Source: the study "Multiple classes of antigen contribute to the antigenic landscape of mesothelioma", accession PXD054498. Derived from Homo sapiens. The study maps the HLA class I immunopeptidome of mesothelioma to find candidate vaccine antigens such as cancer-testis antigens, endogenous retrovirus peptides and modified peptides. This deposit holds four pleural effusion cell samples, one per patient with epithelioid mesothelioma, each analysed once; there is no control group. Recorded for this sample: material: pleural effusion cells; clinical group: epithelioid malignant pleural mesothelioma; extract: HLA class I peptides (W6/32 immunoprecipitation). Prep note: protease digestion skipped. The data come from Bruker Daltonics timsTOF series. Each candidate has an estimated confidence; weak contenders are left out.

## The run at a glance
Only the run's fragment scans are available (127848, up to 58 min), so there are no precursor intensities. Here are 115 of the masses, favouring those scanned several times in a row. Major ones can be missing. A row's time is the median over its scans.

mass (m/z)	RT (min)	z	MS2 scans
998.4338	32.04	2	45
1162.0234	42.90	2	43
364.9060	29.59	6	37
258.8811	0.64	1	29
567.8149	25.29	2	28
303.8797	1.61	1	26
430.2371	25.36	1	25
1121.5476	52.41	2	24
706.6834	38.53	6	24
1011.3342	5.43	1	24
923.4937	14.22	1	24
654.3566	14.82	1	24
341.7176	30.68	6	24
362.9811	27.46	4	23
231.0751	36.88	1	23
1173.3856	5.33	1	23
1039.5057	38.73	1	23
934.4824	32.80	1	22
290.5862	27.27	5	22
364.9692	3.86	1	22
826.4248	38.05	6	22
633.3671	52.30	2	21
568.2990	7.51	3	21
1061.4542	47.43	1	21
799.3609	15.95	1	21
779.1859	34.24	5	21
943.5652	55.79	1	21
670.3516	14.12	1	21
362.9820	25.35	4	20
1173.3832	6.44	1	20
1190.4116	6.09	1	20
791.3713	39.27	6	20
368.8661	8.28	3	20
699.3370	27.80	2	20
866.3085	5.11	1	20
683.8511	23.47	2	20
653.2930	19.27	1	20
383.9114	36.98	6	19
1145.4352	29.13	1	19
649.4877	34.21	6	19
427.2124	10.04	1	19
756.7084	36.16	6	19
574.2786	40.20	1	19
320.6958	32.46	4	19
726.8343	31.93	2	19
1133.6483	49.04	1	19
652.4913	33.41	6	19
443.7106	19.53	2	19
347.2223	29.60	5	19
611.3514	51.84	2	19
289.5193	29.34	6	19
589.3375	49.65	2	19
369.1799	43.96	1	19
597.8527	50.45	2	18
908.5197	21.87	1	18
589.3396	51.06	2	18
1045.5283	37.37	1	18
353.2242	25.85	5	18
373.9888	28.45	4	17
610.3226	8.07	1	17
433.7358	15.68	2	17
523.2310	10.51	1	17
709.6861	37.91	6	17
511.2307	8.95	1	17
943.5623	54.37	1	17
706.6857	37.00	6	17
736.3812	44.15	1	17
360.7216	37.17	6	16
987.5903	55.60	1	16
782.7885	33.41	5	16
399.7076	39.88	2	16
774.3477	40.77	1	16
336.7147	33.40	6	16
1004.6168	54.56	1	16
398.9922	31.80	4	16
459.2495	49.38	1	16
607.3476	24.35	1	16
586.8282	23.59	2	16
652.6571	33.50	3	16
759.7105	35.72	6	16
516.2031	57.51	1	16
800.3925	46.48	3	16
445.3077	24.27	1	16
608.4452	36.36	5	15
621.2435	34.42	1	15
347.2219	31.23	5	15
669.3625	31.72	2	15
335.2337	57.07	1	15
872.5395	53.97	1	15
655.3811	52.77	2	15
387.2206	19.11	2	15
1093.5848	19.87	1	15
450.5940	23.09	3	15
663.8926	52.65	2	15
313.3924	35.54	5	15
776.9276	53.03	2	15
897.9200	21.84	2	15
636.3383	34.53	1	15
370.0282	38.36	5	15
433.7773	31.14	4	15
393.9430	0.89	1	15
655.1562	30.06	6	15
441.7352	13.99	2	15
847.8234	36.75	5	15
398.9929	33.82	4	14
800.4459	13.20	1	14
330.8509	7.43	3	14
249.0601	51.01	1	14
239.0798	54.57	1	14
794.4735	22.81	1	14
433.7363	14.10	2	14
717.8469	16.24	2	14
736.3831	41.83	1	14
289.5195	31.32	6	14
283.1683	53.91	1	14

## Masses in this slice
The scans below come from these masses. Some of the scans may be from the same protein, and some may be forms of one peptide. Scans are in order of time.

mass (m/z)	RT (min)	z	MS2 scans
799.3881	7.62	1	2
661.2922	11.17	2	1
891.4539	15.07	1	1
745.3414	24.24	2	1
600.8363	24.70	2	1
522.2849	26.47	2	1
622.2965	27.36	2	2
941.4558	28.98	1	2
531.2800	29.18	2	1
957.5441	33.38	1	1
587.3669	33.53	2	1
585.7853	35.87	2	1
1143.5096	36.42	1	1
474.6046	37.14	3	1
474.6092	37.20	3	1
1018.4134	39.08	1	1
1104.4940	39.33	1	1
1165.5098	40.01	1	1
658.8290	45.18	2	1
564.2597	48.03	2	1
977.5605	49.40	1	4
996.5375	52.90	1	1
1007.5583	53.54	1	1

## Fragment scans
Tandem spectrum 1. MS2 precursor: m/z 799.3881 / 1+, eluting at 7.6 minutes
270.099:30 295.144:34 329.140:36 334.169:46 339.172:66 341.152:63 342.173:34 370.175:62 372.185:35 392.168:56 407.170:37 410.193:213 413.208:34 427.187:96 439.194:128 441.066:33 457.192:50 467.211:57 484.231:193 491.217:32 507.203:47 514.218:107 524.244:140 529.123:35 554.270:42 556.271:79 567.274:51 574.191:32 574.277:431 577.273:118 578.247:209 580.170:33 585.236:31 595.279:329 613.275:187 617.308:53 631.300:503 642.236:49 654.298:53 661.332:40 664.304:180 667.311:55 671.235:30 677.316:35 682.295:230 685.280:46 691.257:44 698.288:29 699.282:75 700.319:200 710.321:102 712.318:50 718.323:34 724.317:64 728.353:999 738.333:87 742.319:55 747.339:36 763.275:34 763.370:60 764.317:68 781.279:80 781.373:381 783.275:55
Candidates, best first:
- APGPSGQSV 99%
Peak assignments: 574.277 [y6] | 631.300 [y7] | 728.353 [y8] | 410.193 [b5] | 467.211 [b6] | 595.279 [b7] | 682.295 [b8] | 372.185 [y4-18] | 556.271 [y6-18] | 613.275 [y7-18] | 710.321 [y8-18] | 577.273 [b7-18] | 578.247 [b7-17] | 664.304 [b8-18] | 567.274 [a7] | 781.373 [p-18] | 457.192 [int. PSGQS] | 524.244 [int. PGPSGQ]

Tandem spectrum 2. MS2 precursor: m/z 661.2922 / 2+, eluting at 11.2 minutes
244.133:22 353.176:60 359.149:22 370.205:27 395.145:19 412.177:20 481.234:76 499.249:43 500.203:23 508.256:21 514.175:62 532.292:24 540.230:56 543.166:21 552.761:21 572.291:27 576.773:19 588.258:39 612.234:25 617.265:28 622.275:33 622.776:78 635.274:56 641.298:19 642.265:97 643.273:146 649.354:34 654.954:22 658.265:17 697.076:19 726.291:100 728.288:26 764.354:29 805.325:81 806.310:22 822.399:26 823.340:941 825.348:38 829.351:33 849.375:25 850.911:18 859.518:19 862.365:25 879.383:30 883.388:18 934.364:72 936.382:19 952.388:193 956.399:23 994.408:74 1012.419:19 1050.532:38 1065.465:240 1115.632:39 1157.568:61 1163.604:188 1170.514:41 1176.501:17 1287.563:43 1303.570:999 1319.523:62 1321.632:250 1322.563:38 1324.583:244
Candidates, best first:
- QQIEPGEDDKY 99%
Peak assignments: 540.230 [y4] | 726.291 [y6] | 823.340 [y7] | 412.177 [y7^2+] | 952.388 [y8] | 1065.465 [y9] | 370.205 [b3] | 499.249 [b4] | 1012.419 [b9] | 805.325 [y7-18] | 806.310 [y7-17] | 934.364 [y8-18] | 1176.501 [y10-17] | 588.258 [y10-18^2+] | 353.176 [b3-17] | 481.234 [b4-18] | 764.354 [b7-18] | 879.383 [b8-18] | 994.408 [b9-18] | 244.133 [int. DK] | 359.149 [int. DDK] | 514.175 [int. PGEDD] | 642.265 [int. PGEDDK]

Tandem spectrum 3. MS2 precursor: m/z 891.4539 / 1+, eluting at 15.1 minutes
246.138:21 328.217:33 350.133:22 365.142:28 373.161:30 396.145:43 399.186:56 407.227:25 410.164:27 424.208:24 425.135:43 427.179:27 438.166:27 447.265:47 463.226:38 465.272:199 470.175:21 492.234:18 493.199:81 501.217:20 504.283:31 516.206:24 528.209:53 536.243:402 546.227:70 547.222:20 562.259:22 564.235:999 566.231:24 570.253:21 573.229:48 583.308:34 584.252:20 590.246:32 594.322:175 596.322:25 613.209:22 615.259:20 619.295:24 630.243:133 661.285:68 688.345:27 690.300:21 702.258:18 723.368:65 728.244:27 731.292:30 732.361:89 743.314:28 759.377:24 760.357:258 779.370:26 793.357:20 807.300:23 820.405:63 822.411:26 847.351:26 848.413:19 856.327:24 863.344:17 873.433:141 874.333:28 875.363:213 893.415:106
Candidates, best first:
- APEEHPVL 99%
Peak assignments: 328.217 [y3] | 465.272 [y4] | 594.322 [y5] | 723.368 [y6] | 820.405 [y7] | 427.179 [b4] | 564.235 [b5] | 661.285 [b6] | 760.357 [b7] | 447.265 [y4-18] | 546.227 [b5-18] | 399.186 [a4] | 536.243 [a5] | 732.361 [a7] | 873.433 [p-18] | 396.145 [int. EEH] | 463.226 [int. EHPV] | 493.199 [int. PEEH] | 590.246 [int. PEEHP] | 547.222 [b5-18 M+1]

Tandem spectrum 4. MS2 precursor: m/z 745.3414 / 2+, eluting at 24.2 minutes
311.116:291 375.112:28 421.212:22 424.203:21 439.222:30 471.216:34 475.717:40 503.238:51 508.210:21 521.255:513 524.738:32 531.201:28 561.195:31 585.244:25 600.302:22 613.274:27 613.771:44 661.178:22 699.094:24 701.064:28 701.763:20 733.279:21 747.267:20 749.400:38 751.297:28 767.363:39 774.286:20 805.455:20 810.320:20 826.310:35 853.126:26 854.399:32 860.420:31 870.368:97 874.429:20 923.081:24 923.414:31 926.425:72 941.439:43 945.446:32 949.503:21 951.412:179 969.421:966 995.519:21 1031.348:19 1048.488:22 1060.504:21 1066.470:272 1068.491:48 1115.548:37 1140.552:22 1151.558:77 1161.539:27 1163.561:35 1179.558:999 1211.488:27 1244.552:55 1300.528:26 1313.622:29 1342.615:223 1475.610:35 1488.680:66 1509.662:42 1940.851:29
Candidates, best first:
- DSGDGVTHTVPIYE 99%
Peak assignments: 311.116 [y2] | 424.203 [y3] | 521.255 [y4] | 1115.548 [y10] | 375.112 [b4] | 531.201 [b6] | 969.421 [b10] | 1066.470 [b11] | 1179.558 [b12] | 1342.615 [b13] | 503.238 [y4-18] | 751.297 [b8-18] | 951.412 [b10-18] | 524.738 [b11-18^2+] | 1161.539 [b12-18] | 1151.558 [a12] | 439.222 [int. VTHT]

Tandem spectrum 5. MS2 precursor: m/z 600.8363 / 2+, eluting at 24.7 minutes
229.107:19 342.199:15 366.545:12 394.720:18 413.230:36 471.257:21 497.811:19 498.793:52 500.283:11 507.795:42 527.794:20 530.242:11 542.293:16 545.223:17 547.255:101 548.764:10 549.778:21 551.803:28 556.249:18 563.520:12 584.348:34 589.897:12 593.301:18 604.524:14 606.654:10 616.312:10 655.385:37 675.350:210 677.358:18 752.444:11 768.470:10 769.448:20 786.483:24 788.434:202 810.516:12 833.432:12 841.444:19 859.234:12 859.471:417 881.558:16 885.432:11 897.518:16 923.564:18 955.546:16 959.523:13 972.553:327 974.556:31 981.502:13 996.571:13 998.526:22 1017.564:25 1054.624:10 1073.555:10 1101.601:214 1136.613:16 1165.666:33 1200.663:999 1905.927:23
Candidates, best first:
- VEIAIKRADW 99%
Peak assignments: 547.255 [y4] | 675.350 [y5] | 788.434 [y6] | 394.720 [y6^2+] | 859.471 [y7] | 972.553 [y8] | 1101.601 [y9] | 342.199 [b3] | 413.230 [b4] | 810.516 [b7] | 881.558 [b8] | 996.571 [b9] | 498.793 [b9^2+] | 841.444 [y7-18] | 542.293 [y9-18^2+] | 1200.663 [p] | 471.257 [int. KRAD]

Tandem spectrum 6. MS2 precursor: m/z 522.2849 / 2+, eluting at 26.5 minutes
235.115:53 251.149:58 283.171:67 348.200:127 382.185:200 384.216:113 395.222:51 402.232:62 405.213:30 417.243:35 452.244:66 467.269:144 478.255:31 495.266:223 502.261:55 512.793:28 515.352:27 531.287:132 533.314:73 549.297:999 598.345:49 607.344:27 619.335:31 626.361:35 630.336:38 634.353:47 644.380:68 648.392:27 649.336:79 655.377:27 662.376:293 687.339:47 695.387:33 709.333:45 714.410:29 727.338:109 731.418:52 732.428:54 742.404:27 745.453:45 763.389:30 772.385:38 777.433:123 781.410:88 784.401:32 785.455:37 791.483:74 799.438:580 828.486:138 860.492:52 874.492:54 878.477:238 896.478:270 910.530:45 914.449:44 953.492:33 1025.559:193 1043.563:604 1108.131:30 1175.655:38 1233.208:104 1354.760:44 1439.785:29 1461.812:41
Candidates, best first:
- FPHLPGKTF 99%
Peak assignments: 395.222 [y3] | 452.244 [y4] | 549.297 [y5] | 662.376 [y6] | 799.438 [y7] | 896.478 [y8] | 382.185 [b3] | 495.266 [b4] | 649.336 [b6] | 777.433 [b7] | 878.477 [b8] | 531.287 [y5-18] | 644.380 [y6-18] | 467.269 [a4] | 1043.563 [p] | 235.115 [int. PH] | 251.149 [int. HL] | 283.171 [int. PGK] | 348.200 [int. PHL] | 384.216 [int. PGKT] | 405.213 [int. HLPG]

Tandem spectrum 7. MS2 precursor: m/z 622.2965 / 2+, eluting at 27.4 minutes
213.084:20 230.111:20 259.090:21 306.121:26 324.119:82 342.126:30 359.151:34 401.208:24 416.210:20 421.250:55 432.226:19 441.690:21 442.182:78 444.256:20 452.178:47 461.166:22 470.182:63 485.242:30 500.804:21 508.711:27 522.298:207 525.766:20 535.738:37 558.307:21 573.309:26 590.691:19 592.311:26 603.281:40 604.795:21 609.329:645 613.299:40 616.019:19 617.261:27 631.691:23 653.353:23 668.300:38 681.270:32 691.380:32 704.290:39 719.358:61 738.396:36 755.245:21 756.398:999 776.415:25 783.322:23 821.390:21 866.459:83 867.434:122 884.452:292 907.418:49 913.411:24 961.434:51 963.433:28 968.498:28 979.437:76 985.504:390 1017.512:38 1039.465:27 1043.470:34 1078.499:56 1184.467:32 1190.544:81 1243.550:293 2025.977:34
Candidates, best first:
- EETQFSTRVF 99%
Peak assignments: 421.250 [y3] | 522.298 [y4] | 609.329 [y5] | 756.398 [y6] | 884.452 [y7] | 985.504 [y8] | 259.090 [b2] | 979.437 [b8] | 1078.499 [b9] | 867.434 [y7-17] | 342.126 [b3-18] | 470.182 [b4-18] | 961.434 [b8-18] | 230.111 [int. TQ] | 359.151 [int. ETQ] | 444.256 [int. STRV]

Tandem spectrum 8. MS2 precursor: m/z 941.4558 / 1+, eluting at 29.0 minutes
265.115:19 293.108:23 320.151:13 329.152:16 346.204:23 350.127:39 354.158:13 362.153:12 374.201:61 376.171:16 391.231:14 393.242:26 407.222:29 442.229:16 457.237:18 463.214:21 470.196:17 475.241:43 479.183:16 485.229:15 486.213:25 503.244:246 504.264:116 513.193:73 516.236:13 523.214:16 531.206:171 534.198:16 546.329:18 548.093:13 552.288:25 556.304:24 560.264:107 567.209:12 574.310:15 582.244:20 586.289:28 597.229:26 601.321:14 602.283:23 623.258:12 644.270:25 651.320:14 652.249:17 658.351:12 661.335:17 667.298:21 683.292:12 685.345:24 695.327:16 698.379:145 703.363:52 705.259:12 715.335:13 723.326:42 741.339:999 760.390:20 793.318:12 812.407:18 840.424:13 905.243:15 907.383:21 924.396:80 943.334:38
Candidates, best first:
- TVPIYEGY 99%
Peak assignments: 531.206 [y4] | 644.270 [y5] | 741.339 [y6] | 840.424 [y7] | 574.310 [b5] | 703.363 [b6] | 760.390 [b7] | 350.127 [y3-18] | 513.193 [y4-18] | 723.326 [y6-18] | 393.242 [b4-18] | 556.304 [b5-18] | 685.345 [b6-18] | 546.329 [a5] | 265.115 [int. YE-28] | 293.108 [int. YE] | 374.201 [int. PIY] | 463.214 [int. IYEG] | 503.244 [int. PIYE] | 560.264 [int. PIYEG]

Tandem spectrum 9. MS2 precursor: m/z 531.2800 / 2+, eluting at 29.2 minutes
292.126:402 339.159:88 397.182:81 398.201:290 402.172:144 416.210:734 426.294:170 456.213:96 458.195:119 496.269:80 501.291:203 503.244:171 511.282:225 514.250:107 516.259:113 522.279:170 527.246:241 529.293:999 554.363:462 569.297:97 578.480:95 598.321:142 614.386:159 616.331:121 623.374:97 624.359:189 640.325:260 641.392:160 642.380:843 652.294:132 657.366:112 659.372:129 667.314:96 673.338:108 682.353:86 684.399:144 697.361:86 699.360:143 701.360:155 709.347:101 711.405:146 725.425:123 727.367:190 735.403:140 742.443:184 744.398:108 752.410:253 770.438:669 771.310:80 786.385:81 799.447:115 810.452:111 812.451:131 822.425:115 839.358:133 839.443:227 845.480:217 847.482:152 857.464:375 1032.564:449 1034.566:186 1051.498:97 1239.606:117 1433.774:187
Candidates, best first:
- SEKAILQSW 99%
Peak assignments: 292.126 [y2] | 845.480 [y7] | 416.210 [b4] | 529.293 [b5] | 642.380 [b6] | 770.438 [b7] | 857.464 [b8] | 402.172 [y3-18] | 398.201 [b4-18] | 511.282 [b5-18] | 501.291 [a5] | 614.386 [a6] | 742.443 [a7] | 522.279 [p-18^2+]

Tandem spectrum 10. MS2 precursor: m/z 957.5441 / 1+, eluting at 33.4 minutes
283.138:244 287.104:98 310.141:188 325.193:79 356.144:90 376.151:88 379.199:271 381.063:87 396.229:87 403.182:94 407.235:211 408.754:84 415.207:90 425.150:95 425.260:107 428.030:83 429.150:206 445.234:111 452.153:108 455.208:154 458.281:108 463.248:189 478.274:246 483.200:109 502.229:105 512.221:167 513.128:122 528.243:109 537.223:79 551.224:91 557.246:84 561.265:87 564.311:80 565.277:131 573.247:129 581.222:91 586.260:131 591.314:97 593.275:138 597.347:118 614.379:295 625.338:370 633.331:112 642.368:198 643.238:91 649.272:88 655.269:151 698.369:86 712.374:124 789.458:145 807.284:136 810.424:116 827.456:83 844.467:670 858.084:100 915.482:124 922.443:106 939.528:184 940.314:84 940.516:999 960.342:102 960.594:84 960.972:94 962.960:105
Candidates, best first:
- APRAVFPSI 99%
Peak assignments: 463.248 [y4] | 325.193 [b3] | 396.229 [b4] | 642.368 [b6] | 445.234 [y4-18] | 379.199 [b4-17] | 478.274 [b5-17] | 625.338 [b6-17] | 939.528 [p-18] | 940.516 [p-17]

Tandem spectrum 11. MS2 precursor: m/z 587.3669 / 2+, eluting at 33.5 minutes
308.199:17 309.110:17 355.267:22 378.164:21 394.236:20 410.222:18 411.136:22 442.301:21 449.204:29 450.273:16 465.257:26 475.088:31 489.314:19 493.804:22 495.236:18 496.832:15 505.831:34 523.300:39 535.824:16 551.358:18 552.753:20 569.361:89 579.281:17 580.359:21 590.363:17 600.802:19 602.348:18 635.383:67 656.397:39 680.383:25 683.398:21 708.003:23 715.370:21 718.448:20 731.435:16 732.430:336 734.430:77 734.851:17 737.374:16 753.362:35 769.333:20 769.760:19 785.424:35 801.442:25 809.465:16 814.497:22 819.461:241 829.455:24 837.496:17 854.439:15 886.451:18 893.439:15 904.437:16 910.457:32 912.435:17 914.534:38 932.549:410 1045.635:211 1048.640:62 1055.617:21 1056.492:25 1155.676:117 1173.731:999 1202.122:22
Candidates, best first:
- KLLSPILARY 99%
Peak assignments: 635.383 [y5] | 732.430 [y6] | 819.461 [y7] | 932.549 [y8] | 1045.635 [y9] | 355.267 [b3] | 442.301 [b4] | 496.832 [b9^2+] | 914.534 [y8-18] | 1173.731 [p] | 551.358 [int. PILAR]

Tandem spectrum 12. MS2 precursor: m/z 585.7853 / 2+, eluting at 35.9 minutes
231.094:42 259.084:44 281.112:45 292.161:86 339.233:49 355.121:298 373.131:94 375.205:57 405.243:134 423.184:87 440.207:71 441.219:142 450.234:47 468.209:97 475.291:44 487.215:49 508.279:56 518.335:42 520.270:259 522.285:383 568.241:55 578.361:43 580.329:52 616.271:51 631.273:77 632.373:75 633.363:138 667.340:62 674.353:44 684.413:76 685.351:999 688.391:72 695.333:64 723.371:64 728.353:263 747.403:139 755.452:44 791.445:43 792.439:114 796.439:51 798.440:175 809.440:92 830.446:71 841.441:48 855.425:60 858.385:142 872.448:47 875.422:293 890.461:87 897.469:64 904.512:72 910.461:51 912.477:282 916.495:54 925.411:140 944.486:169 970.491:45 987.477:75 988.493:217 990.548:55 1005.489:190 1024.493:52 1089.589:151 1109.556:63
Candidates, best first:
- EENIYKIDF 99%
Peak assignments: 281.112 [y2] | 522.285 [y4] | 685.351 [y5] | 798.440 [y6] | 912.477 [y7] | 259.084 [b2] | 373.131 [b3] | 890.461 [b7] | 1005.489 [b8] | 667.340 [y5-18] | 1024.493 [y8-17] | 355.121 [b3-18] | 468.209 [b4-18] | 631.273 [b5-18] | 872.448 [b7-18] | 987.477 [b8-18] | 231.094 [a2] | 292.161 [int. YK] | 405.243 [int. IYK] | 518.335 [int. IYKI] | 520.270 [int. YKID]

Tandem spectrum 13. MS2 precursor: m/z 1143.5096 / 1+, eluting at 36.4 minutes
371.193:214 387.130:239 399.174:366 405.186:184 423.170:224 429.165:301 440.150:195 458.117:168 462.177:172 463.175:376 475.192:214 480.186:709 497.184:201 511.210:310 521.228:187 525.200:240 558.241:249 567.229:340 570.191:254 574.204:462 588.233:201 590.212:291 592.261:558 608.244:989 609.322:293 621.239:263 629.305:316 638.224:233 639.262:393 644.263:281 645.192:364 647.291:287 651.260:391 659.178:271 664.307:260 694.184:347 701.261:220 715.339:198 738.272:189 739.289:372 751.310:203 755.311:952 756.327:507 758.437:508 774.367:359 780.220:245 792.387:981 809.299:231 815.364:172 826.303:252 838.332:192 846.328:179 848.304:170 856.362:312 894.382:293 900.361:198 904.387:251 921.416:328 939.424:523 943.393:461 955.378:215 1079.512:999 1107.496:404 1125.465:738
Candidates, best first:
- SLSTFQQM(ox)W 99%
Peak assignments: 480.186 [y3] | 608.244 [y4] | 755.311 [y5] | 856.362 [y6] | 943.393 [y7] | 792.387 [b7] | 939.424 [b8] | 462.177 [y3-18] | 738.272 [y5-17] | 371.193 [b4-18] | 647.291 [b6-17] | 774.367 [b7-18] | 921.416 [b8-18] | 1079.512 [p-64] | 756.327 [y5 M+1]

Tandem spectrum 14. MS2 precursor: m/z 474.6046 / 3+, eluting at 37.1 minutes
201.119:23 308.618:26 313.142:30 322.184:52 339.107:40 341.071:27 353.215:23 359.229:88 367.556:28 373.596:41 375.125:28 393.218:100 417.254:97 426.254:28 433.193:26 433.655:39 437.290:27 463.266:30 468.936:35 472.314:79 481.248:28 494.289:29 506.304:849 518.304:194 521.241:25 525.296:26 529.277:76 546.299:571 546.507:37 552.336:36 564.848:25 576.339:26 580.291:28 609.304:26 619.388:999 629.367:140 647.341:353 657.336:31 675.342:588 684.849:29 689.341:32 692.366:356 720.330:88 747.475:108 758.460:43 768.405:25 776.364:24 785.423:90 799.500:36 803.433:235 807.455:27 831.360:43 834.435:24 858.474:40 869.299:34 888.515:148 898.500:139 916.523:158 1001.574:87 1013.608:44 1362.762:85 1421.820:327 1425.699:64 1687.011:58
Candidates, best first:
- RFLEEKLIARF 90%
Peak assignments: 322.184 [y2] | 393.218 [y3] | 506.304 [y4] | 619.388 [y5] | 747.475 [y6] | 417.254 [b3] | 546.299 [b4] | 675.342 [b5] | 803.433 [b6] | 916.523 [b7] | 494.289 [y8-18^2+] | 529.277 [b4-17] | 657.336 [b5-18] | 785.423 [b6-18] | 898.500 [b7-18] | 518.304 [a4] | 647.341 [a5] | 888.515 [a7] | 468.936 [p-17^3+] | 1421.820 [p]

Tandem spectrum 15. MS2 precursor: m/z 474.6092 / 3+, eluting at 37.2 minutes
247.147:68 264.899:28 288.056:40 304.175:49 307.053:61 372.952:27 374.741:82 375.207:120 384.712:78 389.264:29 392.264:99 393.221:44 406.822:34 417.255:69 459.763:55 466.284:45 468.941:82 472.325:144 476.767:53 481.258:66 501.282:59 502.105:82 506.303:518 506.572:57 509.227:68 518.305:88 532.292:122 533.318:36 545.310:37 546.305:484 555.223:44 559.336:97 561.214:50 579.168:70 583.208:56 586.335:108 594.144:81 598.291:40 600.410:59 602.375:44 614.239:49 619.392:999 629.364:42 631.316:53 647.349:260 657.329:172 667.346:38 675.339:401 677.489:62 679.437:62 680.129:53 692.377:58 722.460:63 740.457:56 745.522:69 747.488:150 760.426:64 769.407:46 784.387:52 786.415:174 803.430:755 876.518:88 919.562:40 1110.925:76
Same precursor as scan 14 and at about the same time. The peaks in common include that scan's b3, b4, b5, b6, y3, y4, y5 and y6.
Candidates, best first:
- RFLEEKLIARF 99%
Peak assignments: 393.221 [y3] | 506.303 [y4] | 619.392 [y5] | 747.488 [y6] | 876.518 [y7] | 304.175 [b2] | 417.255 [b3] | 546.305 [b4] | 675.339 [b5] | 803.430 [b6] | 375.207 [y3-18] | 602.375 [y5-17] | 657.329 [b5-18] | 786.415 [b6-17] | 389.264 [a3] | 518.305 [a4] | 647.349 [a5] | 468.941 [p-17^3+]

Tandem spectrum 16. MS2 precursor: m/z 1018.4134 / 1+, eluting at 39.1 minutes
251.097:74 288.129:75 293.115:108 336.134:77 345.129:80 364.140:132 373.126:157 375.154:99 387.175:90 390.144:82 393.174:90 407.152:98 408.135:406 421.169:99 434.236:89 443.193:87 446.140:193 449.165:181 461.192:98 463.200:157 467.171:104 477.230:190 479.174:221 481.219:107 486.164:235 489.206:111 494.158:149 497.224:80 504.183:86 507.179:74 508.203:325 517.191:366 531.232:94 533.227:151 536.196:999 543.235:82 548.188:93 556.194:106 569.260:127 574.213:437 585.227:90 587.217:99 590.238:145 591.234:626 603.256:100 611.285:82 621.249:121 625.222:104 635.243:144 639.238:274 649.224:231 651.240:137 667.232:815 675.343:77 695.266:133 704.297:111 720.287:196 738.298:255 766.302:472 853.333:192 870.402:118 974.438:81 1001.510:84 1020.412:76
Candidates, best first:
- DYEAGMVSF 99%
Peak assignments: 611.285 [y6] | 408.135 [b3] | 479.174 [b4] | 536.196 [b5] | 667.232 [b6] | 766.302 [b7] | 853.333 [b8] | 649.224 [b6-18] | 251.097 [a2] | 508.203 [a5] | 639.238 [a6] | 738.298 [a7] | 421.169 [int. YEAG]

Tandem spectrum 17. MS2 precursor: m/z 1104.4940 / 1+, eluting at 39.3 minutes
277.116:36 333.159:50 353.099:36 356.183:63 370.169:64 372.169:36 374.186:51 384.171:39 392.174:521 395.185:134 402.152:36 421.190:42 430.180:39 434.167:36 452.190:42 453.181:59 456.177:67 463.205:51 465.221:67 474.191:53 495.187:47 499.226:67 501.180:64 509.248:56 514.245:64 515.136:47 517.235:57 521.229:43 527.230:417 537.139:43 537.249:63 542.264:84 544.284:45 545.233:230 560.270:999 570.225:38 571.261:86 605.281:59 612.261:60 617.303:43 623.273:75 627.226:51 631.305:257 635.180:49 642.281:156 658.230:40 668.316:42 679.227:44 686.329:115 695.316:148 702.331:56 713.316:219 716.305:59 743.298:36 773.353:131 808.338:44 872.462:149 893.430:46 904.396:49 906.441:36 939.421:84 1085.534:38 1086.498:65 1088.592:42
Candidates, best first:
- GEWTAPAPEF 99%
Peak assignments: 392.174 [y3] | 463.205 [y4] | 560.270 [y5] | 631.305 [y6] | 474.191 [b4] | 545.233 [b5] | 642.281 [b6] | 713.316 [b7] | 939.421 [b9] | 277.116 [y2-18] | 542.264 [y5-18] | 527.230 [b5-18] | 695.316 [b7-18] | 517.235 [a5] | 1086.498 [p-18] | 395.185 [int. PAPE]

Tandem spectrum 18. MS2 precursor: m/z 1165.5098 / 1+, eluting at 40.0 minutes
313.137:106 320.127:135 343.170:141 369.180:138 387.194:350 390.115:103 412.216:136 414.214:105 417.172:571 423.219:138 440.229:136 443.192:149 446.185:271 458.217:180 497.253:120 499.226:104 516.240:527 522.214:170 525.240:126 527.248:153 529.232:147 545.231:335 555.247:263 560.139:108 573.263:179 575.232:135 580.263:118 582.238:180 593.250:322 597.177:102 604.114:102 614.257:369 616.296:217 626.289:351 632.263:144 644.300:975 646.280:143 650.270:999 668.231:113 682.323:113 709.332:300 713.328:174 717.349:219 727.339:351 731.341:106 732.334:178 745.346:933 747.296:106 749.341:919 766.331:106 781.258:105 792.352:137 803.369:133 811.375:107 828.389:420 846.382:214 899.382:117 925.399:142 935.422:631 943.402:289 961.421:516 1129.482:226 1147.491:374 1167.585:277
Candidates, best first:
- TEWVGATTDW 99%
Peak assignments: 320.127 [y2] | 522.214 [y4] | 593.250 [y5] | 650.270 [y6] | 749.341 [y7] | 935.422 [y8] | 417.172 [b3] | 516.240 [b4] | 573.263 [b5] | 644.300 [b6] | 745.346 [b7] | 846.382 [b8] | 961.421 [b9] | 575.232 [y5-18] | 632.263 [y6-18] | 731.341 [y7-18] | 555.247 [b5-18] | 626.289 [b6-18] | 727.339 [b7-18] | 828.389 [b8-18] | 943.402 [b9-18] | 616.296 [a6] | 717.349 [a7] | 1147.491 [p-18] | 343.170 [int. WVG] | 414.214 [int. WVGA]

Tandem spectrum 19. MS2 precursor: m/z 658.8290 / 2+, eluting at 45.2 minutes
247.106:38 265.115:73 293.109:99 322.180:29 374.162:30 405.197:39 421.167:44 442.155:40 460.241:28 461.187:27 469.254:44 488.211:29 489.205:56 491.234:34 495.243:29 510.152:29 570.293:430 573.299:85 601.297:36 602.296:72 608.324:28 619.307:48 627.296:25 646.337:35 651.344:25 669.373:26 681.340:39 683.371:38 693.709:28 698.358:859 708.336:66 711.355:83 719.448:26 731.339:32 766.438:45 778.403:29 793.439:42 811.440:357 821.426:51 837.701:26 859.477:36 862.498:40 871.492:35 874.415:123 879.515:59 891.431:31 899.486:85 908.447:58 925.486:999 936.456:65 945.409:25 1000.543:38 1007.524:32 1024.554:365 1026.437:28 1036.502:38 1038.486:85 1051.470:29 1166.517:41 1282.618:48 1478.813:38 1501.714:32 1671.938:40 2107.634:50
Candidates, best first:
- EYVNIQTFRF 99%
Peak assignments: 322.180 [y2] | 469.254 [y3] | 570.293 [y4] | 698.358 [y5] | 811.440 [y6] | 925.486 [y7] | 1024.554 [y8] | 293.109 [b2] | 619.307 [b5] | 681.340 [y5-17] | 793.439 [y6-18] | 908.447 [y7-17] | 1007.524 [y8-17] | 374.162 [b3-18] | 488.211 [b4-18] | 601.297 [b5-18] | 265.115 [a2]

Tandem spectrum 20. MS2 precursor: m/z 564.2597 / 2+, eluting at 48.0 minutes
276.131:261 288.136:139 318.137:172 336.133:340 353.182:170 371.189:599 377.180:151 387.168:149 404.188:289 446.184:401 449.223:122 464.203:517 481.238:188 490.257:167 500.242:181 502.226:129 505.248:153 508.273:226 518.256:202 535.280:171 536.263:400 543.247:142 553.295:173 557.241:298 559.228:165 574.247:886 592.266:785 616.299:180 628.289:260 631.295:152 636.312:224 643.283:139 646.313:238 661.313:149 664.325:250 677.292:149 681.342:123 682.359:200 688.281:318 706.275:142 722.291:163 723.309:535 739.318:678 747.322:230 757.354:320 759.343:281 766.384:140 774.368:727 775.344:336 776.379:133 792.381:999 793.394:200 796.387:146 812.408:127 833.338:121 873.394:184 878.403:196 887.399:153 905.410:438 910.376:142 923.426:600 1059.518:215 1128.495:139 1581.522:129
Relative to scan 13, this peptide measures about 16.00 Da lighter. The peaks in common include scan 13's b7. Moved by the same mass: scan 13's b8 to 923.426, y5 to 739.318.
Candidates, best first:
- SLSTFQQMW 99%
Peak assignments: 336.133 [y2] | 464.203 [y3] | 592.266 [y4] | 739.318 [y5] | 536.263 [b5] | 664.325 [b6] | 792.381 [b7] | 923.426 [b8] | 446.184 [y3-18] | 574.247 [y4-18] | 722.291 [y5-17] | 910.376 [y7-17] | 371.189 [b4-18] | 518.256 [b5-18] | 646.313 [b6-18] | 774.368 [b7-18] | 775.344 [b7-17] | 905.410 [b8-18] | 508.273 [a5] | 276.131 [int. FQ] | 377.180 [int. TFQ] | 404.188 [int. FQQ] | 793.394 [b7 M+1]

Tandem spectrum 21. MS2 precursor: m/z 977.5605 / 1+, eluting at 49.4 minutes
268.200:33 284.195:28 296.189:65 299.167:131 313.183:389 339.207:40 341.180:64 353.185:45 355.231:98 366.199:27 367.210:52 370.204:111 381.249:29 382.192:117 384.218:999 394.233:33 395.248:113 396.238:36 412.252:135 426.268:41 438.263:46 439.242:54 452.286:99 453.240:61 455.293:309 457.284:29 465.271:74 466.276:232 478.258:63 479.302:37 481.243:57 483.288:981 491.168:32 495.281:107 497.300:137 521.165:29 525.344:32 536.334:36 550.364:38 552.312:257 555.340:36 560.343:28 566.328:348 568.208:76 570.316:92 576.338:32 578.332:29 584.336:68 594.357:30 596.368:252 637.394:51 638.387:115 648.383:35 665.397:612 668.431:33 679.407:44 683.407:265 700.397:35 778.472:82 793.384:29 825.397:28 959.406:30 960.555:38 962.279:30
Candidates, best first:
- AIQAVLSLY 99%
Peak assignments: 382.192 [y3] | 495.281 [y4] | 594.357 [y5] | 665.397 [y6] | 313.183 [b3] | 384.218 [b4] | 483.288 [b5] | 596.368 [b6] | 683.407 [b7] | 576.338 [y5-18] | 366.199 [b4-18] | 367.210 [b4-17] | 465.271 [b5-18] | 466.276 [b5-17] | 778.472 [b8-18] | 455.293 [a5] | 960.555 [p-17] | 284.195 [int. AVL] | 299.167 [int. QAV] | 412.252 [int. IQAV]

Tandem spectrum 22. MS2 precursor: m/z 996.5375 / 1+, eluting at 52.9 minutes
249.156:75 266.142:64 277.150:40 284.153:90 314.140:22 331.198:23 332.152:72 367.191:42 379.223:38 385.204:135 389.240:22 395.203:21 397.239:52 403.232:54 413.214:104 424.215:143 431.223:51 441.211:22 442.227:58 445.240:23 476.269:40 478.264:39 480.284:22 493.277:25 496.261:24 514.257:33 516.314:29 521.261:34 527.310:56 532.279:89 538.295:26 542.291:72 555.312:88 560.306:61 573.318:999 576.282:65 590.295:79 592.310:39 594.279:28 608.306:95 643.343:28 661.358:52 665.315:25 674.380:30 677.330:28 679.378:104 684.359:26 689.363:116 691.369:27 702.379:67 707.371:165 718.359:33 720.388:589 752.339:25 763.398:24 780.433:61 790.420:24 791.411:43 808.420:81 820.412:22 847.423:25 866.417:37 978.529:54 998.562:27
Candidates, best first:
- IYFPSVTGI 99%
Peak assignments: 389.240 [y4] | 476.269 [y5] | 573.318 [y6] | 720.388 [y7] | 277.150 [b2] | 424.215 [b3] | 521.261 [b4] | 608.306 [b5] | 707.371 [b6] | 808.420 [b7] | 555.312 [y6-18] | 702.379 [y7-18] | 590.295 [b5-18] | 689.363 [b6-18] | 790.420 [b7-18] | 847.423 [b8-18] | 249.156 [a2] | 493.277 [a4] | 679.378 [a6] | 780.433 [a7] | 978.529 [p-18] | 385.204 [int. PSVT] | 431.223 [int. FPSV] | 442.227 [int. PSVTG]

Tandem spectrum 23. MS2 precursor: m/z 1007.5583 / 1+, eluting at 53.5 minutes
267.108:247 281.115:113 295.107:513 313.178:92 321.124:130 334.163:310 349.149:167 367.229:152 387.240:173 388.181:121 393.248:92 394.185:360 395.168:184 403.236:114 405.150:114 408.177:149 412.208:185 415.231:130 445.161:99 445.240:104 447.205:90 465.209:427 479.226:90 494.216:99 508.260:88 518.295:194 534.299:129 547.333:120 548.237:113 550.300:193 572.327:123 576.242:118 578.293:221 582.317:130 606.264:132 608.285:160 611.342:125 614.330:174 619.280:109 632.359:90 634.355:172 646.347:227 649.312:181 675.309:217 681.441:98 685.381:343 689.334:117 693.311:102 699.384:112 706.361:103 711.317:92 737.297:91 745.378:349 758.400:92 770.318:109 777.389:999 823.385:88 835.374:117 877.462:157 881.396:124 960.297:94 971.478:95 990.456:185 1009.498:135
Candidates, best first:
- MYVAIQAVL 99%
Peak assignments: 295.107 [b2] | 394.185 [b3] | 465.209 [b4] | 578.293 [b5] | 706.361 [b6] | 777.389 [b7] | 447.205 [b4-18] | 689.334 [b6-17] | 267.108 [a2] | 550.300 [a5] | 313.178 [int. AIQ]

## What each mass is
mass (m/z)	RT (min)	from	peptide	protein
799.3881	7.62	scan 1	APGPSGQSV	UNC119
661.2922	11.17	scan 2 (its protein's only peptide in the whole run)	QQIEPGEDDKY	EEF1AKMT1 (rests on one peptide)
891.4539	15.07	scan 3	APEEHPVL	ACTB (or a close relative)
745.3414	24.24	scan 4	DSGDGVTHTVPIYE	ACTB (or a close relative)
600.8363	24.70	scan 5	VEIAIKRADW	TRIM21
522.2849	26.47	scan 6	FPHLPGKTF	VCPIP1
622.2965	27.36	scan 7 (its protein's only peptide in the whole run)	EETQFSTRVF	CGRRF1 (rests on one peptide)
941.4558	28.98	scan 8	TVPIYEGY	ACTB (or a close relative)
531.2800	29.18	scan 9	SEKAILQSW	AZI2
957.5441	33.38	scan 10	APRAVFPSI	ACTB (or a close relative)
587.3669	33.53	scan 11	KLLSPILARY	VCPIP1
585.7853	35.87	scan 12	EENIYKIDF	UNC119
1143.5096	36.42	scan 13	SLSTFQQM(ox)W	ACTB (or a close relative)
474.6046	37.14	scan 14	RFLEEKLIARF	AZI2
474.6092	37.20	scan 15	RFLEEKLIARF	AZI2
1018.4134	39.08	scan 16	DYEAGMVSF	TRIM21
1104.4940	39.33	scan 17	GEWTAPAPEF	RPSA
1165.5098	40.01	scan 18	TEWVGATTDW	RPSA (or a close relative)
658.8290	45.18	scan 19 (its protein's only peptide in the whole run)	EYVNIQTFRF	OCRL (rests on one peptide)
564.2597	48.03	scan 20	SLSTFQQMW	ACTB (or a close relative)
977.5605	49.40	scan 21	AIQAVLSLY	ACTB (or a close relative)
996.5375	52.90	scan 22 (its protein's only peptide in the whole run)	IYFPSVTGI	SLC12A7 (or a close relative) (rests on one peptide)
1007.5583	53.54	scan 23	MYVAIQAVL	ACTB (or a close relative)

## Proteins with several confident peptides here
- Scans 1 and 12: 2 peptides of Protein unc-119 homolog A (UNC119, Q13432). These scans cover residues 17-25 and 80-88 of its 240 residues.
- Scans 3, 4, 8, 10, 13, 20, 21 and 23: 7 peptides of Actin, cytoplasmic 1 (ACTB, P60709). These scans cover residues 26-34, 97-104, 132-143, 154-169 and 348-356 of its 375 residues. Each could also come from a close relative.
- Scans 5 and 16: 2 peptides of E3 ubiquitin-protein ligase TRIM21 (TRIM21, P19474). These scans cover residues 158-167 and 412-420 of its 475 residues.
- Scans 6 and 11: 2 peptides of Deubiquitinating protein VCPIP1 (VCPIP1, Q96JH7). These scans cover residues 128-137 and 942-950 of its 1222 residues.
- Scans 9, 14 and 15: 2 peptides of 5-azacytidine-induced protein 2 (AZI2, Q9H6S1). These scans cover residues 67-77 and 311-319 of its 392 residues.
- Scans 17 and 18: 2 peptides of Small ribosomal subunit protein uS2 (RPSA, P08865). These scans cover residues 229-238 and 285-294 of its 295 residues. 1 of the peptides could also come from a close relative.